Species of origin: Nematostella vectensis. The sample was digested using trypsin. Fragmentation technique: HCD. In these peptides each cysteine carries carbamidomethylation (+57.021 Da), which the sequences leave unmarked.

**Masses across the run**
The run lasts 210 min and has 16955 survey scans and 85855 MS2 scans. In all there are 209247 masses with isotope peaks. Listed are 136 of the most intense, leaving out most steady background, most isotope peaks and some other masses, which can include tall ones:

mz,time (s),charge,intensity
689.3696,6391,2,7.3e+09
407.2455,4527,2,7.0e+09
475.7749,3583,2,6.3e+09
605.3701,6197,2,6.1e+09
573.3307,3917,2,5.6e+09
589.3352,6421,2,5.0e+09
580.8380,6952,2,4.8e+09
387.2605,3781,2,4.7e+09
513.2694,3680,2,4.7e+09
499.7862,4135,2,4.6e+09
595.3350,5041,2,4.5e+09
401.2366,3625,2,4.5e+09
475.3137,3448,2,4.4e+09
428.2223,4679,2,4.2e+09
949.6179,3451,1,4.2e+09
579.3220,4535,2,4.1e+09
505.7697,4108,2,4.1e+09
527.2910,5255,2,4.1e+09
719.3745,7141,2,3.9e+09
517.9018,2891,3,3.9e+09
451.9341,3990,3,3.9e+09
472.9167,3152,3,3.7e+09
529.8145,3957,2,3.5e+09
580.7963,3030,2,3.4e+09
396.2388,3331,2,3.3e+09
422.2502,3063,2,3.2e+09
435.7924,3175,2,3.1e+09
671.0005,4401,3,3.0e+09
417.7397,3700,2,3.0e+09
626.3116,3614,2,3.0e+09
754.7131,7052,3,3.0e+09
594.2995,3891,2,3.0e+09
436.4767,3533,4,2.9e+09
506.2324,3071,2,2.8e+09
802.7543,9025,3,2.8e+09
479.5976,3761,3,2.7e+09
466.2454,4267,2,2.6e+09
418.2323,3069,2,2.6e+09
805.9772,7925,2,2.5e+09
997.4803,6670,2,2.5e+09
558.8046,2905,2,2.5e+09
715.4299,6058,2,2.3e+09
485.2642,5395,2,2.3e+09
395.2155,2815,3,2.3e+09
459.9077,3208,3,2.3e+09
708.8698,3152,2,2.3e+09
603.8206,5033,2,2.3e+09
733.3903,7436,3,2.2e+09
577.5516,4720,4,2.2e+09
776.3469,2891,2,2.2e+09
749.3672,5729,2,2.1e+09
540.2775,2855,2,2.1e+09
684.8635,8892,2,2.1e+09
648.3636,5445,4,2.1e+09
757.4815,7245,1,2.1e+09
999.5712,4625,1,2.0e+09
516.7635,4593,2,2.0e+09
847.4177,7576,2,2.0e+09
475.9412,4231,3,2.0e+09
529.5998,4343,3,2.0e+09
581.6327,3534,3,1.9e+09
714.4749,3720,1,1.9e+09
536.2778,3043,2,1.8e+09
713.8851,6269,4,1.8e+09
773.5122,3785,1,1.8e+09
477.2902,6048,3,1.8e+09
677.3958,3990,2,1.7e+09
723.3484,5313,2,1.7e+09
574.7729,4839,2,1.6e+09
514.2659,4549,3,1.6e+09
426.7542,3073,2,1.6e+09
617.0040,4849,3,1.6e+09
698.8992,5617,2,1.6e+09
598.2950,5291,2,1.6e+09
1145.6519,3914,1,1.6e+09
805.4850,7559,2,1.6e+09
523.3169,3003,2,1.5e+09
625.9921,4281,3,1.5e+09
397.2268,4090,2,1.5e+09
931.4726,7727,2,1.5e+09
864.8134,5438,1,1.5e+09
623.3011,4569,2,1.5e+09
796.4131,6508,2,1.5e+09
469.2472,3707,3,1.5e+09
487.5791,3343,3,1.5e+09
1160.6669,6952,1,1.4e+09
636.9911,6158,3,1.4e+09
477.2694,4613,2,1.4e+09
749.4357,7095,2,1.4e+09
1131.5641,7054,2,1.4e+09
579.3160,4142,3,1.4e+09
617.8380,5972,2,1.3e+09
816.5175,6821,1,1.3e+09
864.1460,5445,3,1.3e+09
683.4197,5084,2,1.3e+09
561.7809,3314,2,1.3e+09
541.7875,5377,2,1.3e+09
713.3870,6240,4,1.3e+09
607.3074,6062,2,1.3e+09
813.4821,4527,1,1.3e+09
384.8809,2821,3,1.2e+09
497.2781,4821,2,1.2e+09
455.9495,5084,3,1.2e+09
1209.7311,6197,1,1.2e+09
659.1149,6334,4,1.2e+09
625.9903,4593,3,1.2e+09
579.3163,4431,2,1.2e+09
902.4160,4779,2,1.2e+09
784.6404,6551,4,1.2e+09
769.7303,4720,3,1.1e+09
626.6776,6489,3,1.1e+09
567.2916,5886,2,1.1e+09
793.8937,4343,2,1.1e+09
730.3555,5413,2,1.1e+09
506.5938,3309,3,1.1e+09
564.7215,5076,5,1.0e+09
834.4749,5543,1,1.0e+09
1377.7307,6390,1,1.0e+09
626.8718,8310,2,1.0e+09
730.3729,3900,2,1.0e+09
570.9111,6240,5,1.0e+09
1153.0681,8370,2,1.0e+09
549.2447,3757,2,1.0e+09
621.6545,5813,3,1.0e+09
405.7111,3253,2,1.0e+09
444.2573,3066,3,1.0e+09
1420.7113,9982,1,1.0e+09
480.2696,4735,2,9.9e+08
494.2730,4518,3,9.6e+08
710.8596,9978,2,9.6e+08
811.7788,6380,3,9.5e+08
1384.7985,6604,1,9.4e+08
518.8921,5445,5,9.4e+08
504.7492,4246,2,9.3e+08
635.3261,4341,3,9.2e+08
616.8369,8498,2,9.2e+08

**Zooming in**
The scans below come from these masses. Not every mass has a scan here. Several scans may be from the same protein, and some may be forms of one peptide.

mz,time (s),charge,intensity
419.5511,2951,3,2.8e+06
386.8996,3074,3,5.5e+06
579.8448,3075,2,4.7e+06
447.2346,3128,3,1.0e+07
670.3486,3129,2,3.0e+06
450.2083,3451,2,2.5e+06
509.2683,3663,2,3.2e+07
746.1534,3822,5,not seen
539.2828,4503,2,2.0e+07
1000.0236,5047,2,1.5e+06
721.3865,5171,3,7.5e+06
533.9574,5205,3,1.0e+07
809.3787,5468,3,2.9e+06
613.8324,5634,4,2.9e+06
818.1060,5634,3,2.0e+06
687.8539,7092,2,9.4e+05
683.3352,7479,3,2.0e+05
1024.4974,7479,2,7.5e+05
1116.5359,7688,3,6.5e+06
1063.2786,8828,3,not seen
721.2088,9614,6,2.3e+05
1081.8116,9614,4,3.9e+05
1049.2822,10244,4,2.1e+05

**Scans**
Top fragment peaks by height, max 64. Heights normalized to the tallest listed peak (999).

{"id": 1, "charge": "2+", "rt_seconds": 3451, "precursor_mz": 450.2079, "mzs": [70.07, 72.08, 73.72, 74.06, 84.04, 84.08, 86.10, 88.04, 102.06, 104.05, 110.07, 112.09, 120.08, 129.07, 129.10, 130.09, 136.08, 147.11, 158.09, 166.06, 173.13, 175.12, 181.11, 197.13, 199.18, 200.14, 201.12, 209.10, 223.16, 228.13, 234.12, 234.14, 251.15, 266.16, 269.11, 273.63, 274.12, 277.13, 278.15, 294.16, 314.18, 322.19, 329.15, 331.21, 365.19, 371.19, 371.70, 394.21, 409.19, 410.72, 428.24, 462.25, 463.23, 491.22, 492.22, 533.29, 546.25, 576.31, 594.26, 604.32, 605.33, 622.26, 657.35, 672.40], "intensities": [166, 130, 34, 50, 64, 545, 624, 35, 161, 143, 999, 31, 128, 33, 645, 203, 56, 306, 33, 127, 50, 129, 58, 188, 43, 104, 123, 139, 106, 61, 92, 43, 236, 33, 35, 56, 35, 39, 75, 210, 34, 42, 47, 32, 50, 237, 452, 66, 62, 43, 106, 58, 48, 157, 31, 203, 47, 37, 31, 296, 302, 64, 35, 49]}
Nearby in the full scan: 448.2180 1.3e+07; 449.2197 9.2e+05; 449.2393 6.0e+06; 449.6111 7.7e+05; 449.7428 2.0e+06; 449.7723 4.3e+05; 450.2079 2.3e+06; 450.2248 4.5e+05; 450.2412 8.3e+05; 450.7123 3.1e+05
Likeliest peptide: [Gln->pyro-Glu]-QIEHMMK - strong, 95%
Source protein: V-type proton ATPase subunit E (NEMVEDRAFT_v1g237075, A7SAS6)
Ions assigned: 84.04 = a1, 84.08 = imm K-NH3, 86.10 = imm L/I, 102.06 = imm E, 104.05 = imm M, 110.07 = imm H, 129.10 = y1-H2O, 130.09 = y1-NH3, 147.11 = y1, 197.13 = a2, 273.63 = y4²⁺, 278.15 = y2, 329.15 = y5-H2O²⁺, 409.19 = y3, 463.23 = a4, 491.22 = b4, 546.25 = y4, 622.26 = b5

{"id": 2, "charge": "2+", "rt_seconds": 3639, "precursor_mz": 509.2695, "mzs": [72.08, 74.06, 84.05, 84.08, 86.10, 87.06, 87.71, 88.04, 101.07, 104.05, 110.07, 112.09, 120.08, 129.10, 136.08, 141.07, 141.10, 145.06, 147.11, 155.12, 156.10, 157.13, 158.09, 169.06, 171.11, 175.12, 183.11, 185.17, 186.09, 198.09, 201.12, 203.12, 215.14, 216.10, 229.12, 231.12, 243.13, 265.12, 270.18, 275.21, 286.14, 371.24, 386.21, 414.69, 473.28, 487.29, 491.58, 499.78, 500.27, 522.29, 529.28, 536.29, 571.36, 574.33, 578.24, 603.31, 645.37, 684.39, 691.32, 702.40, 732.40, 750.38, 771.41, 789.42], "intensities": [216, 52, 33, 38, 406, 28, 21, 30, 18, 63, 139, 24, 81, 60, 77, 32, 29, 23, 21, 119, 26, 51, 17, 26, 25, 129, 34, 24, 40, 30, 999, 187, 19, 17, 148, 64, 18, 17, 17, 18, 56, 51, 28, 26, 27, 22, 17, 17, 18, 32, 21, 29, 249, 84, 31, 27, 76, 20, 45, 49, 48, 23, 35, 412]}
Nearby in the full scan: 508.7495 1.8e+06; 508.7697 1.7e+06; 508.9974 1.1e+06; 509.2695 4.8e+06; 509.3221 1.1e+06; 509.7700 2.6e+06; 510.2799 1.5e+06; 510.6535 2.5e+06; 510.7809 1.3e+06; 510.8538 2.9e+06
Likeliest peptide: DIGSATNALR - very strong, 99%
Source protein: RRM domain-containing protein (NEMVEDRAFT_v1g85286, A7RKX3)
Ions assigned: 74.06 = imm T, 86.10 = imm L/I, 87.06 = imm N, 88.04 = a1, 112.09 = imm R-NH3, 145.06 = internal-GS, 158.09 = y1-NH3, 171.11 = internal-IG, 175.12 = y1, 186.09 = internal-NA, 198.09 = internal-TN-H2O, 201.12 = a2, 216.10 = internal-TN, 229.12 = b2, 286.14 = b3, 386.21 = y8-H2O²⁺, 473.28 = y4, 574.33 = y5, 645.37 = y6, 732.40 = y7, 771.41 = y8-H2O, 789.42 = y8

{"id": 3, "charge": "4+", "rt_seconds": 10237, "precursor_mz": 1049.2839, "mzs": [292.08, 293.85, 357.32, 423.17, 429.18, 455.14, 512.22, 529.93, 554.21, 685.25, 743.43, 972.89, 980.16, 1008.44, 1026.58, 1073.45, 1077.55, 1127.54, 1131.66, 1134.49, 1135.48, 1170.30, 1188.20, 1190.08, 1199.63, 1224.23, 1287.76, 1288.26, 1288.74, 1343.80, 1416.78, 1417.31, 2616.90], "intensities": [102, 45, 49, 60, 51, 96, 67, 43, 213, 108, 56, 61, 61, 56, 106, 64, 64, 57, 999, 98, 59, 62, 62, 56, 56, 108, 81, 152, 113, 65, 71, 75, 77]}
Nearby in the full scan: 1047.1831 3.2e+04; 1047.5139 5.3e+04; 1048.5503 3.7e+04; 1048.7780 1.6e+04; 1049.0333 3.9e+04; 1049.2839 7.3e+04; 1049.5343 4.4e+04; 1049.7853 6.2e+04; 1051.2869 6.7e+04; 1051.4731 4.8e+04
Likeliest peptide: MCYVMPEAMTFEEGAAIPITYLTAHLILFHLGNLGLR picked at isotope +1 - strong, 90%
Source protein: Enoyl reductase (ER) domain-containing protein (NEMVEDRAFT_v1g86996, A7RMP3)
Ions assigned: 292.08 = b2, 293.85 = y8³⁺, 423.17 = internal-CYV, 429.18 = internal-MPEA, 455.14 = b3, 554.21 = b4, 685.25 = b5, 743.43 = y13-NH3²⁺, 1026.58 = y9, 1131.66 = y20²⁺, 1170.30 = y32³⁺, 1188.20 = y21²⁺, 1287.76 = y24²⁺, 1288.26 = y24²⁺+i, 1416.78 = y26²⁺

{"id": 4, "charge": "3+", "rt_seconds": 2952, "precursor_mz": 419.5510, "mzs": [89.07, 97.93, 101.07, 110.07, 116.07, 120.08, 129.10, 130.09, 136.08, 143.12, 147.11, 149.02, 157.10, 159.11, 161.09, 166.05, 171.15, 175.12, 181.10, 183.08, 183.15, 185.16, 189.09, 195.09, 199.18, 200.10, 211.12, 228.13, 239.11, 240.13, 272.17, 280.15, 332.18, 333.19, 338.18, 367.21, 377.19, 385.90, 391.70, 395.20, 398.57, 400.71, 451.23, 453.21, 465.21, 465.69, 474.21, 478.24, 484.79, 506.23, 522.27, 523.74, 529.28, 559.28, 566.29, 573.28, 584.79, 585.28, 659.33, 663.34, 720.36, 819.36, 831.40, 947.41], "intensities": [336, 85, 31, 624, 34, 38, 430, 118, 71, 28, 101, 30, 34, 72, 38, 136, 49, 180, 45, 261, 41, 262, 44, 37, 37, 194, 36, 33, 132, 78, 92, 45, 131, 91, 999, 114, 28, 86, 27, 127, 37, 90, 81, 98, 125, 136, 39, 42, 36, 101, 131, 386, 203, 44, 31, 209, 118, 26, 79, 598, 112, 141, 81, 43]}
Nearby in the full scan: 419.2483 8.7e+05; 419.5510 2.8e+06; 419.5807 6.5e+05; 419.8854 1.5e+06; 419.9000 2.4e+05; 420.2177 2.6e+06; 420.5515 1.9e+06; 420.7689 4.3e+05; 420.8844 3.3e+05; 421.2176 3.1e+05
Likeliest peptide: AQGVTHPIDYR - very strong, 99%
Source protein: Enoyl reductase (ER) domain-containing protein (NEMVEDRAFT_v1g86996, A7RMP3)
Ions assigned: 101.07 = imm Q, 110.07 = imm H, 129.10 = internal-GV-CO, 136.08 = imm Y, 157.10 = internal-GV, 175.12 = y1, 183.08 = b2-NH3, 200.10 = b2, 239.11 = b3-H2O, 332.18 = y5²⁺, 338.18 = y2, 391.70 = y6-H2O²⁺, 395.20 = internal-GVTH, 400.71 = y6²⁺, 451.23 = y7²⁺, 453.21 = y3, 529.28 = y9²⁺, 566.29 = y4, 584.79 = y10-NH3²⁺, 663.34 = y5

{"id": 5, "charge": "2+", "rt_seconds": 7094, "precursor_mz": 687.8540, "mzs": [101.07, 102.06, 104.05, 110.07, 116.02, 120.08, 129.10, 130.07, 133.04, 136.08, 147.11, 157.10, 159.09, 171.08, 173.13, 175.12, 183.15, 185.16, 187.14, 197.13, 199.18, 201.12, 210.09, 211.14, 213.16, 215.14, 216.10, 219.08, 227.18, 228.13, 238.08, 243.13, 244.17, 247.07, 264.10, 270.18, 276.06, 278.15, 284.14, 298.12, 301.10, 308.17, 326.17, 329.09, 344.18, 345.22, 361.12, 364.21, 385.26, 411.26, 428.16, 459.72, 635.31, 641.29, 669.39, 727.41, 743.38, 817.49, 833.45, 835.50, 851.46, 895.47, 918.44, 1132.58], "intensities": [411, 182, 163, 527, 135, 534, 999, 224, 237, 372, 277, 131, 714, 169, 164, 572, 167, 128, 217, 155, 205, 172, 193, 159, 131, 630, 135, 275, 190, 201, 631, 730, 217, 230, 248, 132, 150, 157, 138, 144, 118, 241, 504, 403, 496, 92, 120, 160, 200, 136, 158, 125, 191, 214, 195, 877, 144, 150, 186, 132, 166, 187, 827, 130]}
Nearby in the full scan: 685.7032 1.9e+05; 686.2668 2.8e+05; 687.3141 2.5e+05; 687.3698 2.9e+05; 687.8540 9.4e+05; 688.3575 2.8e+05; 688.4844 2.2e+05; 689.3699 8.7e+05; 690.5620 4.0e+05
Likeliest peptide: LETLPWLEDMK - very strong, 99%
Source protein: SH3 domain-containing protein (NEMVEDRAFT_v1g236569, A7RRM2)
Ions assigned: 102.06 = imm E, 104.05 = imm M, 129.10 = y1-H2O, 147.11 = y1, 159.09 = imm W, 215.14 = a2, 243.13 = b2, 278.15 = y2, 326.17 = b3-H2O, 344.18 = b3, 459.72 = y7²⁺, 635.31 = y5, 641.29 = internal-PWLED, 918.44 = y7, 1132.58 = y9

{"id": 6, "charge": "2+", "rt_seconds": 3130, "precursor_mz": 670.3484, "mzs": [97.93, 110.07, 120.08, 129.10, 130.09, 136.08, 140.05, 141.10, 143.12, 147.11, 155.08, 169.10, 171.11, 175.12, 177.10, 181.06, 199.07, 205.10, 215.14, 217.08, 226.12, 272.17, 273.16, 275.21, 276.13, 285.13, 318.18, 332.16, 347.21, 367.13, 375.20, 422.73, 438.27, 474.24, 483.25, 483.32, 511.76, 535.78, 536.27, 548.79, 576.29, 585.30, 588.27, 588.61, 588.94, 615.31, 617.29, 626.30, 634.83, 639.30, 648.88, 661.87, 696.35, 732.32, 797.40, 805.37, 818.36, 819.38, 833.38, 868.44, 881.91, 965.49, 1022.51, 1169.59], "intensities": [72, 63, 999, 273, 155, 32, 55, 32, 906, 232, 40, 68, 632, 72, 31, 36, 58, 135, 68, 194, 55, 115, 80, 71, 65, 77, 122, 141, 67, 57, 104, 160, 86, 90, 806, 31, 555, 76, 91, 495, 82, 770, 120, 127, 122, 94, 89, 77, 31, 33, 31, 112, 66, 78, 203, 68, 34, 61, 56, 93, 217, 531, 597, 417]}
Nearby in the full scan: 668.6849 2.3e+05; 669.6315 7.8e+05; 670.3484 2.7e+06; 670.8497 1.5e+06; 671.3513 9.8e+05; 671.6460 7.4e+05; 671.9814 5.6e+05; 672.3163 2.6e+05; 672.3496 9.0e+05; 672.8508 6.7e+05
Likeliest peptide: AVFGPATEEYKK - very strong, 99%
Source protein: V-type proton ATPase subunit E (NEMVEDRAFT_v1g237075, A7SAS6)
Ions assigned: 120.08 = imm F, 129.10 = y1-H2O, 130.09 = y1-NH3, 136.08 = imm Y, 141.10 = internal-PA-CO, 143.12 = a2, 147.11 = y1, 155.08 = internal-GP, 169.10 = internal-PA, 171.11 = b2, 177.10 = internal-FG-CO, 205.10 = internal-FG, 226.12 = internal-GPA, 275.21 = y2, 318.18 = b3, 347.21 = a4, 375.20 = b4, 438.27 = y3, 474.24 = y8-H2O²⁺, 483.25 = y8²⁺, 511.76 = y9²⁺, 576.29 = y10-H2O²⁺, 585.30 = y10²⁺, 634.83 = y11²⁺, 696.35 = y5, 797.40 = y6, 868.44 = y7, 965.49 = y8, 1022.51 = y9, 1169.59 = y10

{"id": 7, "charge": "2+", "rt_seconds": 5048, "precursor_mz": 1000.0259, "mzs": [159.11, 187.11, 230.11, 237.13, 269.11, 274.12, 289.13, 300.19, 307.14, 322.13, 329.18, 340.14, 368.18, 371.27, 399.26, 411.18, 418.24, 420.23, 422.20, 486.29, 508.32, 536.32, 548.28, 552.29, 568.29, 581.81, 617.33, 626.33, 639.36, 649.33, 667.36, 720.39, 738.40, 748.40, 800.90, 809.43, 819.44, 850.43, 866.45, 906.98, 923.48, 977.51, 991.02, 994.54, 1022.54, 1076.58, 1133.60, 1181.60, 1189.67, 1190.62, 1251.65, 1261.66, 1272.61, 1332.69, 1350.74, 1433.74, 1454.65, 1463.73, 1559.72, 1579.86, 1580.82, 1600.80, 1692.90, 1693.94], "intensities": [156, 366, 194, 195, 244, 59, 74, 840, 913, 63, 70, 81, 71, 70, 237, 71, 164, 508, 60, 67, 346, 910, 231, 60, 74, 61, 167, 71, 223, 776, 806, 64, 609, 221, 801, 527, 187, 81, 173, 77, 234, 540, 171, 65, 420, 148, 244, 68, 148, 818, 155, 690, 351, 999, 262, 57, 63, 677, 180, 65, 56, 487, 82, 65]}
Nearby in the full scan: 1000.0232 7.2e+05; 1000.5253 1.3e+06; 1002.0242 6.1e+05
Likeliest peptide: SVLVHMAAGGVGTAVTQICK - very strong, 99%
Source protein: Enoyl reductase (ER) domain-containing protein (NEMVEDRAFT_v1g86996, A7RMP3)
Ions assigned: 159.11 = a2, 187.11 = b2, 230.11 = internal-TQ, 237.13 = internal-VH, 269.11 = internal-HM, 274.12 = internal-IC, 289.13 = y2-H2O, 300.19 = b3, 307.14 = y2, 329.18 = internal-VTQ, 340.14 = internal-HMA, 368.18 = internal-VHM, 371.27 = a4, 399.26 = b4, 411.18 = internal-HMAA, 420.23 = y3, 508.32 = a5, 536.32 = b5, 548.28 = y4, 581.81 = b13-H2O²⁺, 617.33 = b14-H2O²⁺, 626.33 = b14²⁺, 639.36 = a6, 649.33 = y5, 667.36 = b6, 720.39 = b7-H2O, 738.40 = b7, 748.40 = y6, 800.90 = y16²⁺, 809.43 = b8, 819.44 = y7, 850.43 = y17²⁺, 866.45 = b9, 906.98 = y18²⁺, 923.48 = b10, 977.51 = y9, 991.02 = precursor-H2O²⁺, 1022.54 = b11, 1076.58 = y10, 1133.60 = y11, 1190.62 = y12, 1251.65 = b14, 1261.66 = y13, 1332.69 = y14, 1433.74 = b16-H2O, 1463.73 = y15, 1600.80 = y16, 1692.90 = b18

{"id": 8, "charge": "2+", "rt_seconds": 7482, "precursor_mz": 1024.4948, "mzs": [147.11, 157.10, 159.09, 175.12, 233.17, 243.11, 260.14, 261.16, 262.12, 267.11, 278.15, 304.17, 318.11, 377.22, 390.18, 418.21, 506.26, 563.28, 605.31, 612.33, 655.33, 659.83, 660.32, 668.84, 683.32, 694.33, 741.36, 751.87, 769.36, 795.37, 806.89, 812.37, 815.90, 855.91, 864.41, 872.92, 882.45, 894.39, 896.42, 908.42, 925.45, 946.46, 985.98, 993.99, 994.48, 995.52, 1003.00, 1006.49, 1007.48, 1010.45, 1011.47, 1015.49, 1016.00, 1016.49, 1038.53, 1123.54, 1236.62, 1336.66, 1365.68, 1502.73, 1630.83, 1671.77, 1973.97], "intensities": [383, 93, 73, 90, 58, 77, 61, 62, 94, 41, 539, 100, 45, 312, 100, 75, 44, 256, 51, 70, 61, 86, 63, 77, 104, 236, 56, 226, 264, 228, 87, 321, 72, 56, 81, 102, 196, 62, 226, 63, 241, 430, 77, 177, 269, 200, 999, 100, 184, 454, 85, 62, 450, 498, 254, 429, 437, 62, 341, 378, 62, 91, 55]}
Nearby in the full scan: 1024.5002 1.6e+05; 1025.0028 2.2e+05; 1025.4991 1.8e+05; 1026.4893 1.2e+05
Likeliest peptide: [Carbamyl]-LFNQHELLNTTMGEVMK - strong, 85%; other - very weak, 15%
Source protein: Enoyl reductase (ER) domain-containing protein (NEMVEDRAFT_v1g86996, A7RMP3)
Ions assigned: 147.11 = y1, 157.10 = b1, 243.11 = internal-NQ, 260.14 = y2-H2O, 262.12 = internal-FN, 267.11 = internal-HE, 278.15 = y2, 304.17 = b2, 318.11 = internal-MGE, 377.22 = y3, 390.18 = internal-FNQ, 418.21 = b3, 506.26 = y4, 563.28 = y5, 655.33 = a5, 668.84 = b11-H2O²⁺, 683.32 = b5, 694.33 = y6, 751.87 = y13²⁺, 795.37 = y7, 806.89 = y14-H2O²⁺, 812.37 = b6, 815.90 = y14²⁺, 864.41 = y15-NH3²⁺, 872.92 = y15²⁺, 896.42 = y8, 908.42 = b7-NH3, 925.45 = b7, 946.46 = y16²⁺, 1010.45 = y9, 1015.49 = precursor-H2O²⁺, 1016.00 = precursor-NH3²⁺, 1038.53 = b8, 1123.54 = y10, 1236.62 = y11, 1336.66 = b11-H2O, 1365.68 = y12, 1502.73 = y13, 1671.77 = b14

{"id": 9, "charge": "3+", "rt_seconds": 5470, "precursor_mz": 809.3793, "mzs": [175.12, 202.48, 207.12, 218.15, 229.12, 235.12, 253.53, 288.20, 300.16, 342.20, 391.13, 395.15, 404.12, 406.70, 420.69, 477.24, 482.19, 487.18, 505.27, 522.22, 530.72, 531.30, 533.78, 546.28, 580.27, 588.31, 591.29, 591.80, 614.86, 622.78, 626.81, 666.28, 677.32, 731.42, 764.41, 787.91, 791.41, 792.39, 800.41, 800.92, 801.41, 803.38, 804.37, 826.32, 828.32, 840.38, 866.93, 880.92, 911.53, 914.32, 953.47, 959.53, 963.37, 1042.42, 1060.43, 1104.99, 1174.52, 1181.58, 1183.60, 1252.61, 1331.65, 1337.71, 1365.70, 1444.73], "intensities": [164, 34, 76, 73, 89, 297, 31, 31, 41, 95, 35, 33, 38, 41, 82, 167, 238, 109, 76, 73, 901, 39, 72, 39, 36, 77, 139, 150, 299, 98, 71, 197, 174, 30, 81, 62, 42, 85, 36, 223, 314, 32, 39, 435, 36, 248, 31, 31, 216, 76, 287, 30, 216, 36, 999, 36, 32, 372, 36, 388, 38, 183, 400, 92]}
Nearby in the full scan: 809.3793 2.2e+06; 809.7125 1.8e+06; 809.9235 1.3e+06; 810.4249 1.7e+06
Likeliest peptide: FDASGNHVMSFGTKGSGEGRLDR picked at isotope +1 - very weak, 25%; DHMTQLQEGACQDPLLDAVQR picked at isotope +1 - very weak, 25%; other - weak, 50%
Ions assigned under the best match: 175.12 = y1, 588.31 = y11²⁺, 803.38 = precursor-NH3³⁺

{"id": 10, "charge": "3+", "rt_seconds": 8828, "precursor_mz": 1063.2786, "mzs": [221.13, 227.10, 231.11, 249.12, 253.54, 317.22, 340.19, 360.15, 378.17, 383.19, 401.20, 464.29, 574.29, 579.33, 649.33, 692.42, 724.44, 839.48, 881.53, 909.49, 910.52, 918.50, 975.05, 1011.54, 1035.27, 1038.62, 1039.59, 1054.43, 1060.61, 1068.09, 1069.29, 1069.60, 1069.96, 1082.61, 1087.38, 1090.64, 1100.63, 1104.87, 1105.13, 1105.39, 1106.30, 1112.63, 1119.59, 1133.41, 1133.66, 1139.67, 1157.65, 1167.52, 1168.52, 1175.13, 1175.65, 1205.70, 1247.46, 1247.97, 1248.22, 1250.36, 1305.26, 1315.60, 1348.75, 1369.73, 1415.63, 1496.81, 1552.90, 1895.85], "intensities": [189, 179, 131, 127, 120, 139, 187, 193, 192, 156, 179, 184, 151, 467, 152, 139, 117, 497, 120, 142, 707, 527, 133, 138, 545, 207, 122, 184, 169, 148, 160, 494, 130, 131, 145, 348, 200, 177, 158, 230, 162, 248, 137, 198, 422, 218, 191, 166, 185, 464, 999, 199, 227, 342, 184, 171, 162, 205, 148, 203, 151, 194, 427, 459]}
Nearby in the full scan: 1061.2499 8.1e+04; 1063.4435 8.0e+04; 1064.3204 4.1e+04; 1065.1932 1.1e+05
Likeliest peptide: not identified

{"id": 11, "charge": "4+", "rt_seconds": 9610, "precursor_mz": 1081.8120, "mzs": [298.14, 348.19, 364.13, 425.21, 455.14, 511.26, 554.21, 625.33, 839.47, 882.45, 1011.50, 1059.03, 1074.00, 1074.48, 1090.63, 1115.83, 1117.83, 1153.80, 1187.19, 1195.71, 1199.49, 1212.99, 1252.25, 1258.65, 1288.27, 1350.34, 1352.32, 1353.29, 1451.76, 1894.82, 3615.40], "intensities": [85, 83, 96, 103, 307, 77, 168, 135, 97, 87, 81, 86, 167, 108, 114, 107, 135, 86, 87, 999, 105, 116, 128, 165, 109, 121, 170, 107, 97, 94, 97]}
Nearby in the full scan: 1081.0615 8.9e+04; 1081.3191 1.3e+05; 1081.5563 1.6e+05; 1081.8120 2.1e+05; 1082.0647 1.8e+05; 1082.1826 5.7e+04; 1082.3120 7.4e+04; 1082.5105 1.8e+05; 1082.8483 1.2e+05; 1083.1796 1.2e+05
Likeliest peptide: MCYVMPEAMTFEEGAAIPITYLTAHLILFHLGNLGLRK picked at isotope +3 - weak, 60%; other - weak, 40%
Source protein: Enoyl reductase (ER) domain-containing protein (NEMVEDRAFT_v1g86996, A7RMP3), if the peptide is right
Ions assigned: 298.14 = internal-PEA, 455.14 = b3, 554.21 = b4, 1090.63 = y19²⁺, 1187.19 = y21-NH3²⁺, 1195.71 = y21²⁺, 1212.99 = y33³⁺, 1252.25 = y22²⁺

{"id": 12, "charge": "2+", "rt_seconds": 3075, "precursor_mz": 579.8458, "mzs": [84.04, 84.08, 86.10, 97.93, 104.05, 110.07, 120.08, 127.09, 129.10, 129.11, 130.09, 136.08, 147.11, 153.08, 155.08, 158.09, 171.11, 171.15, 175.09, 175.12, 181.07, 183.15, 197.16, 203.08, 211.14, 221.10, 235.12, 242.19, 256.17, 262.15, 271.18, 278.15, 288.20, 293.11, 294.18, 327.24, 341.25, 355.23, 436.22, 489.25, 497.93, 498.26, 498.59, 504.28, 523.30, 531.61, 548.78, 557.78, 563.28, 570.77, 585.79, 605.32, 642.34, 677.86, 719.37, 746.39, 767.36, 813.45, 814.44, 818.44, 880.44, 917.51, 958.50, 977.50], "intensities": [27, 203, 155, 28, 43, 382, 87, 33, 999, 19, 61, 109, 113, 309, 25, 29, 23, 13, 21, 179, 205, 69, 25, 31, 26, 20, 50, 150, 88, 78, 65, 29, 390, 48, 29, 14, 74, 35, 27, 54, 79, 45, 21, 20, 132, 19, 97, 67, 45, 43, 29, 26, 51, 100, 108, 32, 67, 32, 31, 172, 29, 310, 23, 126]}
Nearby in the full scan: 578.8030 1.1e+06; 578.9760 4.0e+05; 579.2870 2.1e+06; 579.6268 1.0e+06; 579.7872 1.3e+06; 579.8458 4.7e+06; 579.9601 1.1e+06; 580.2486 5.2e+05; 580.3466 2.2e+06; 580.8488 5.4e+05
Likeliest peptide: IKVVNTLESR - very strong, 99%
Source protein: V-type proton ATPase subunit E (NEMVEDRAFT_v1g237075, A7SAS6)
Ions assigned: 84.04 = imm E-H2O, 84.08 = imm K-NH3, 86.10 = imm L/I, 158.09 = y1-NH3, 175.12 = y1, 242.19 = b2, 262.15 = y2, 327.24 = internal-KVV, 341.25 = b3, 504.28 = y4, 523.30 = y9²⁺, 605.32 = y5, 719.37 = y6, 818.44 = y7, 917.51 = y8

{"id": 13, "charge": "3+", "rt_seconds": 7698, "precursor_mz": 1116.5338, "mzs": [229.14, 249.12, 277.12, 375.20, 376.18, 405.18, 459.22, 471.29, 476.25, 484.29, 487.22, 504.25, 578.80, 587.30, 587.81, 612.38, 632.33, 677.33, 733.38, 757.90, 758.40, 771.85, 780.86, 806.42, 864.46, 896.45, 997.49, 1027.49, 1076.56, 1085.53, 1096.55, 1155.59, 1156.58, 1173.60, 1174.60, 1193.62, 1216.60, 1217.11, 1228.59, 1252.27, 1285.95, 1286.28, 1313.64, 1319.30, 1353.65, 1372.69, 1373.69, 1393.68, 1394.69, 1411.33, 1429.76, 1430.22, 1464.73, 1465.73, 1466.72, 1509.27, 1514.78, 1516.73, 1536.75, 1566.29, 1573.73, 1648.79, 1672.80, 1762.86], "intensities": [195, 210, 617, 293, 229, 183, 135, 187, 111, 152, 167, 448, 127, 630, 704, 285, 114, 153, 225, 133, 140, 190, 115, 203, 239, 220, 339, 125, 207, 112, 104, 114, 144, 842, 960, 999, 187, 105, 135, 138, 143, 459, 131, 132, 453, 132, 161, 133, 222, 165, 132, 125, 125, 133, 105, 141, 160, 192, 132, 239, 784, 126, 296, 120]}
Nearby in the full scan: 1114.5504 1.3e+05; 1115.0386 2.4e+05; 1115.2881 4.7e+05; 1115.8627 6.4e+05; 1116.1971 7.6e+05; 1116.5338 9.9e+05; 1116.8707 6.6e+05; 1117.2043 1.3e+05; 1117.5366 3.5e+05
Likeliest peptide: EHMPPAGPDTQILMCGPPPMINFACIPNLK picked at isotope +1 - weak, 50%; other - weak, 50%
Source protein: NADH-cytochrome b5 reductase (NEMVEDRAFT_v1g167869, A7S8X8), if the peptide is right
Ions assigned: 471.29 = y4, 757.90 = y13²⁺, 758.40 = y13²⁺+i, 806.42 = y14²⁺, 1076.56 = y9, 1466.72 = y27-NH3²⁺, 1514.78 = y13

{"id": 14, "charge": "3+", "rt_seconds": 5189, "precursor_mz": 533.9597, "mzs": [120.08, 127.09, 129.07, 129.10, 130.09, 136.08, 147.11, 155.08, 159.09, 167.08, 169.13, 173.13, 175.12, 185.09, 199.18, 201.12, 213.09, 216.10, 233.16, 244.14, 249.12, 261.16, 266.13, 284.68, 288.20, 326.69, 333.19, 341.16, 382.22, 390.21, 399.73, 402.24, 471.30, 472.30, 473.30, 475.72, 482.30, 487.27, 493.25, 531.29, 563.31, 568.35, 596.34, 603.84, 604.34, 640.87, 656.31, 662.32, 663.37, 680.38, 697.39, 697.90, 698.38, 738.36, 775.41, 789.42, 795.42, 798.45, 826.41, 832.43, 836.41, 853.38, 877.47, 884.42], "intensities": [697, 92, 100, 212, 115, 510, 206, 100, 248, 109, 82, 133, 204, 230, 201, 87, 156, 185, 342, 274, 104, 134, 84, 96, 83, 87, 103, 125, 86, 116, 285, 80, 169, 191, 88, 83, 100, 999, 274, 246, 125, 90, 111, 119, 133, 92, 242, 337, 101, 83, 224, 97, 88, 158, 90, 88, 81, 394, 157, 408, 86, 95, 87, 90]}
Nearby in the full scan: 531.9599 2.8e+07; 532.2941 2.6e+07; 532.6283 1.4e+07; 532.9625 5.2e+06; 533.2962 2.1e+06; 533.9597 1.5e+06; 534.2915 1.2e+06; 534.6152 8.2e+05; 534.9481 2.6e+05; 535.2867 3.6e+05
Likeliest peptide: KKNAIHDVMTSSLR - weak, 45%; other - weak, 55%
Source protein: Phosducin domain-containing protein (NEMVEDRAFT_v1g119091, A7SI18), if the peptide is right
Ions assigned: 129.10 = b2²⁺, 175.12 = y1, 288.20 = y2, 563.31 = y5, 775.41 = y7-H2O, 789.42 = b7-H2O

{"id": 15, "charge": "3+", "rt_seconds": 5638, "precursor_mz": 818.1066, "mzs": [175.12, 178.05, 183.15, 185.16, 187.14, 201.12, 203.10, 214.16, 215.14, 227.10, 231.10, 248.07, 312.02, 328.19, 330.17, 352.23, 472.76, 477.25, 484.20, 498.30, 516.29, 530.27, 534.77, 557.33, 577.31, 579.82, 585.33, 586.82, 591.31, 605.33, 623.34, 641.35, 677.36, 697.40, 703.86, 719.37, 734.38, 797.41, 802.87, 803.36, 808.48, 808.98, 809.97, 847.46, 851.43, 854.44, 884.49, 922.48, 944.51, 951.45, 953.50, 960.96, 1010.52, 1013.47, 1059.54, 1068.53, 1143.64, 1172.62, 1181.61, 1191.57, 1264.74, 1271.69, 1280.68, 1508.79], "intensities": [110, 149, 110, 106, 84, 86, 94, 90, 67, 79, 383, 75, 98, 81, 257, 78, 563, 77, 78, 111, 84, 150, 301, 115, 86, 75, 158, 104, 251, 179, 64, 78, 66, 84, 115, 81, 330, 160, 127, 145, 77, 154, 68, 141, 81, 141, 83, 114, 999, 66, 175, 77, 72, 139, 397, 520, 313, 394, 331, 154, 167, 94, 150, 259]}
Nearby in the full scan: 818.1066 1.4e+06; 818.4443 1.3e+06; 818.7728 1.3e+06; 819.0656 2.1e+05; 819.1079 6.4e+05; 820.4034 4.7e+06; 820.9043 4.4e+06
Likeliest peptide: VREISPDGVDLVLDPLGGSETKR - very strong, 99%
Source protein: Enoyl reductase (ER) domain-containing protein (NEMVEDRAFT_v1g86996, A7RMP3)
Ions assigned: 175.12 = y1, 201.12 = internal-IS, 203.10 = internal-ET-CO, 231.10 = internal-ET, 328.19 = internal-VDL, 330.17 = internal-EIS, 472.76 = y9²⁺, 477.25 = b9²⁺, 484.20 = internal-PDGVD, 498.30 = b4, 530.27 = y10²⁺, 534.77 = b10²⁺, 585.33 = b5, 586.82 = y11²⁺, 591.31 = b11²⁺, 677.36 = y6, 734.38 = y7, 797.41 = b7, 847.46 = y8, 854.44 = b8, 944.51 = y9, 953.50 = b9, 1059.54 = y10, 1068.53 = b10, 1172.62 = y11, 1181.61 = b11, 1271.69 = y12, 1280.68 = b12, 1508.79 = b14

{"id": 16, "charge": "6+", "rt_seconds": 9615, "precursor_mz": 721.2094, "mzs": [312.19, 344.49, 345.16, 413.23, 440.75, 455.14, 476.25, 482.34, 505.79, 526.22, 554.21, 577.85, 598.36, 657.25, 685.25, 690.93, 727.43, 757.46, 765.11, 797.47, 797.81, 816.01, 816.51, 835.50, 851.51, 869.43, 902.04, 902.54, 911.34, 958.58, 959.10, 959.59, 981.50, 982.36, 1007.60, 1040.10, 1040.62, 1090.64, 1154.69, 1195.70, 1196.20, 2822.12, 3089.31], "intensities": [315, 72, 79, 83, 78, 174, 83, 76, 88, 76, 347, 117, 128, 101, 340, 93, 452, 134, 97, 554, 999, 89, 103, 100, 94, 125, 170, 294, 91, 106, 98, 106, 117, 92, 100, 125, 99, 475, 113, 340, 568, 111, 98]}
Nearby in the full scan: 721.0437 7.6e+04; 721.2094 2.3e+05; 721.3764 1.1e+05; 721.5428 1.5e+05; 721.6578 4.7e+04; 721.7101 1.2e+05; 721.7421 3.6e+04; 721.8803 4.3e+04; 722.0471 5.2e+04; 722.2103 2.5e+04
Likeliest peptide: MCYVMPEAMTFEEGAAIPITYLTAHLILFHLGNLGLRK picked at isotope +1 - strong, 90%
Source protein: Enoyl reductase (ER) domain-containing protein (NEMVEDRAFT_v1g86996, A7RMP3)
Ions assigned: 312.19 = internal-PIT, 455.14 = b3, 554.21 = b4, 577.85 = y10²⁺, 657.25 = a5, 685.25 = b5, 690.93 = y12²⁺, 727.43 = y19³⁺, 757.46 = y7, 765.11 = y20³⁺, 797.47 = y21³⁺, 797.81 = y21³⁺+i, 816.01 = y14²⁺, 816.51 = y14²⁺+i, 851.51 = y15²⁺, 902.04 = y16²⁺, 902.54 = y16²⁺+i, 911.34 = b7, 958.58 = y17²⁺, 1007.60 = y9, 1040.10 = y18²⁺, 1090.64 = y19²⁺, 1154.69 = y10, 1195.70 = y21²⁺, 1196.20 = y21²⁺+i

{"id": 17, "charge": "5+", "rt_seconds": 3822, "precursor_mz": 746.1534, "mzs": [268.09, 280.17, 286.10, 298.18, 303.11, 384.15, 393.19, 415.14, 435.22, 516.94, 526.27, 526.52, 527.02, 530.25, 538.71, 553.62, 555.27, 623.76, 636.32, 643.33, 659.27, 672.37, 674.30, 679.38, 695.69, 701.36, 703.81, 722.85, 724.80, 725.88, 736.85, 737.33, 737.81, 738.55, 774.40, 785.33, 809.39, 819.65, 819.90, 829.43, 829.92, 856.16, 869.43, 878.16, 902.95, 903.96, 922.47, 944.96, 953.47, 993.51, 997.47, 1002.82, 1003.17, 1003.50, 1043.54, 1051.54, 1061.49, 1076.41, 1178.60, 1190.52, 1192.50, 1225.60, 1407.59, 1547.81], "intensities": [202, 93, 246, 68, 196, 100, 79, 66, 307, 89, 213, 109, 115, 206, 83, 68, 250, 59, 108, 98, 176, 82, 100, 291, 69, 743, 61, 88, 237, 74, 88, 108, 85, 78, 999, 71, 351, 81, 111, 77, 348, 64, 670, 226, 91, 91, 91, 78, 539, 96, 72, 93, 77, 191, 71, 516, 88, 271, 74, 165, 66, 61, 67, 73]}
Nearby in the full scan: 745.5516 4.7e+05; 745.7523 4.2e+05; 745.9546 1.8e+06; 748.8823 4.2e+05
Likeliest peptide: DTSEGTQTETKDEAEPVTEQPPKEVQPELHSMR picked at isotope +3 - strong, 90%
Source protein: Enoyl reductase (ER) domain-containing protein (NEMVEDRAFT_v1g86996, A7RMP3)
Ions assigned: 280.17 = internal-PVT-H2O, 286.10 = b3-H2O, 298.18 = internal-PVT, 393.19 = y3, 415.14 = b4-H2O, 435.22 = y7²⁺, 530.25 = y4, 555.27 = internal-PVTEQ, 643.33 = y5, 679.38 = internal-PPKEVQ, 701.36 = y18³⁺, 725.88 = y12²⁺, 774.40 = y13²⁺, 829.43 = y14-H2O²⁺, 829.92 = y14-NH3²⁺, 869.43 = y7, 902.95 = y15²⁺, 944.96 = y16-NH3²⁺, 953.47 = y16²⁺, 997.47 = y8, 1051.54 = y18²⁺, 1225.60 = y10, 1547.81 = y13

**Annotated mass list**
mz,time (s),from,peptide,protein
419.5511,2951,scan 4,AQGVTHPIDYR,Enoyl reductase (ER) domain-containing protein (A7RMP3)
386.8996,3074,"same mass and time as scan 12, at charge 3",IKVVNTLESR,V-type proton ATPase subunit E (A7SAS6)
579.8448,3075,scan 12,IKVVNTLESR,V-type proton ATPase subunit E (A7SAS6)
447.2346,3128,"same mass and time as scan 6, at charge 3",AVFGPATEEYKK,V-type proton ATPase subunit E (A7SAS6)
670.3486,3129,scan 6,AVFGPATEEYKK,V-type proton ATPase subunit E (A7SAS6)
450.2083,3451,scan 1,[Gln->pyro-Glu]-QIEHMMK,V-type proton ATPase subunit E (A7SAS6)
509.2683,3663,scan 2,DIGSATNALR,RRM domain-containing protein (A7RKX3)
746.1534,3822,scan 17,DTSEGTQTETKDEAEPVTEQPPKEVQPELHSMR picked at isotope +3,Enoyl reductase (ER) domain-containing protein (A7RMP3)
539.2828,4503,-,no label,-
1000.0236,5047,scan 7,SVLVHMAAGGVGTAVTQICK,Enoyl reductase (ER) domain-containing protein (A7RMP3)
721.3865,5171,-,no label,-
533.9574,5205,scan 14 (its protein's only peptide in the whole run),KKNAIHDVMTSSLR (only a guess),"Phosducin domain-containing protein (A7SI18), if the peptide is right (rests on one peptide)"
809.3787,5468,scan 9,FDASGNHVMSFGTKGSGEGRLDR picked at isotope +1 (only a guess),-
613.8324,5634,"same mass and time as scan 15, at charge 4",VREISPDGVDLVLDPLGGSETKR,Enoyl reductase (ER) domain-containing protein (A7RMP3)
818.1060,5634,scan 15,VREISPDGVDLVLDPLGGSETKR,Enoyl reductase (ER) domain-containing protein (A7RMP3)
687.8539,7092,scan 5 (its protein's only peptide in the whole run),LETLPWLEDMK,SH3 domain-containing protein (A7RRM2) (rests on one peptide)
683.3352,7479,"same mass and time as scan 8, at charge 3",[Carbamyl]-LFNQHELLNTTMGEVMK,Enoyl reductase (ER) domain-containing protein (A7RMP3)
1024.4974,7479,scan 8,[Carbamyl]-LFNQHELLNTTMGEVMK,Enoyl reductase (ER) domain-containing protein (A7RMP3)
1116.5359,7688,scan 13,EHMPPAGPDTQILMCGPPPMINFACIPNLK picked at isotope +1 (only a guess),"NADH-cytochrome b5 reductase (A7S8X8), if the peptide is right"
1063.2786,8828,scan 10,no label,-
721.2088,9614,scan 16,MCYVMPEAMTFEEGAAIPITYLTAHLILFHLGNLGLRK picked at isotope +1,Enoyl reductase (ER) domain-containing protein (A7RMP3)
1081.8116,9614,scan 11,MCYVMPEAMTFEEGAAIPITYLTAHLILFHLGNLGLRK picked at isotope +3 (uncertain),"Enoyl reductase (ER) domain-containing protein (A7RMP3), if the peptide is right"
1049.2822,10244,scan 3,MCYVMPEAMTFEEGAAIPITYLTAHLILFHLGNLGLR picked at isotope +1,Enoyl reductase (ER) domain-containing protein (A7RMP3)

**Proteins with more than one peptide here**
- Scans 1, 6 and 12: 3 peptides of V-type proton ATPase subunit E (NEMVEDRAFT_v1g237075, A7SAS6). These scans cover residues 11-17, 146-157 and 190-199 of its 226 residues.
- Scans 3, 4, 7, 8, 15, 16 and 17: 7 peptides of Enoyl reductase (ER) domain-containing protein (NEMVEDRAFT_v1g86996, A7RMP3). These scans cover residues 8-40, 142-199, 220-230, 238-260 and 327-343 of its 388 residues. Scan 11 may belong here too.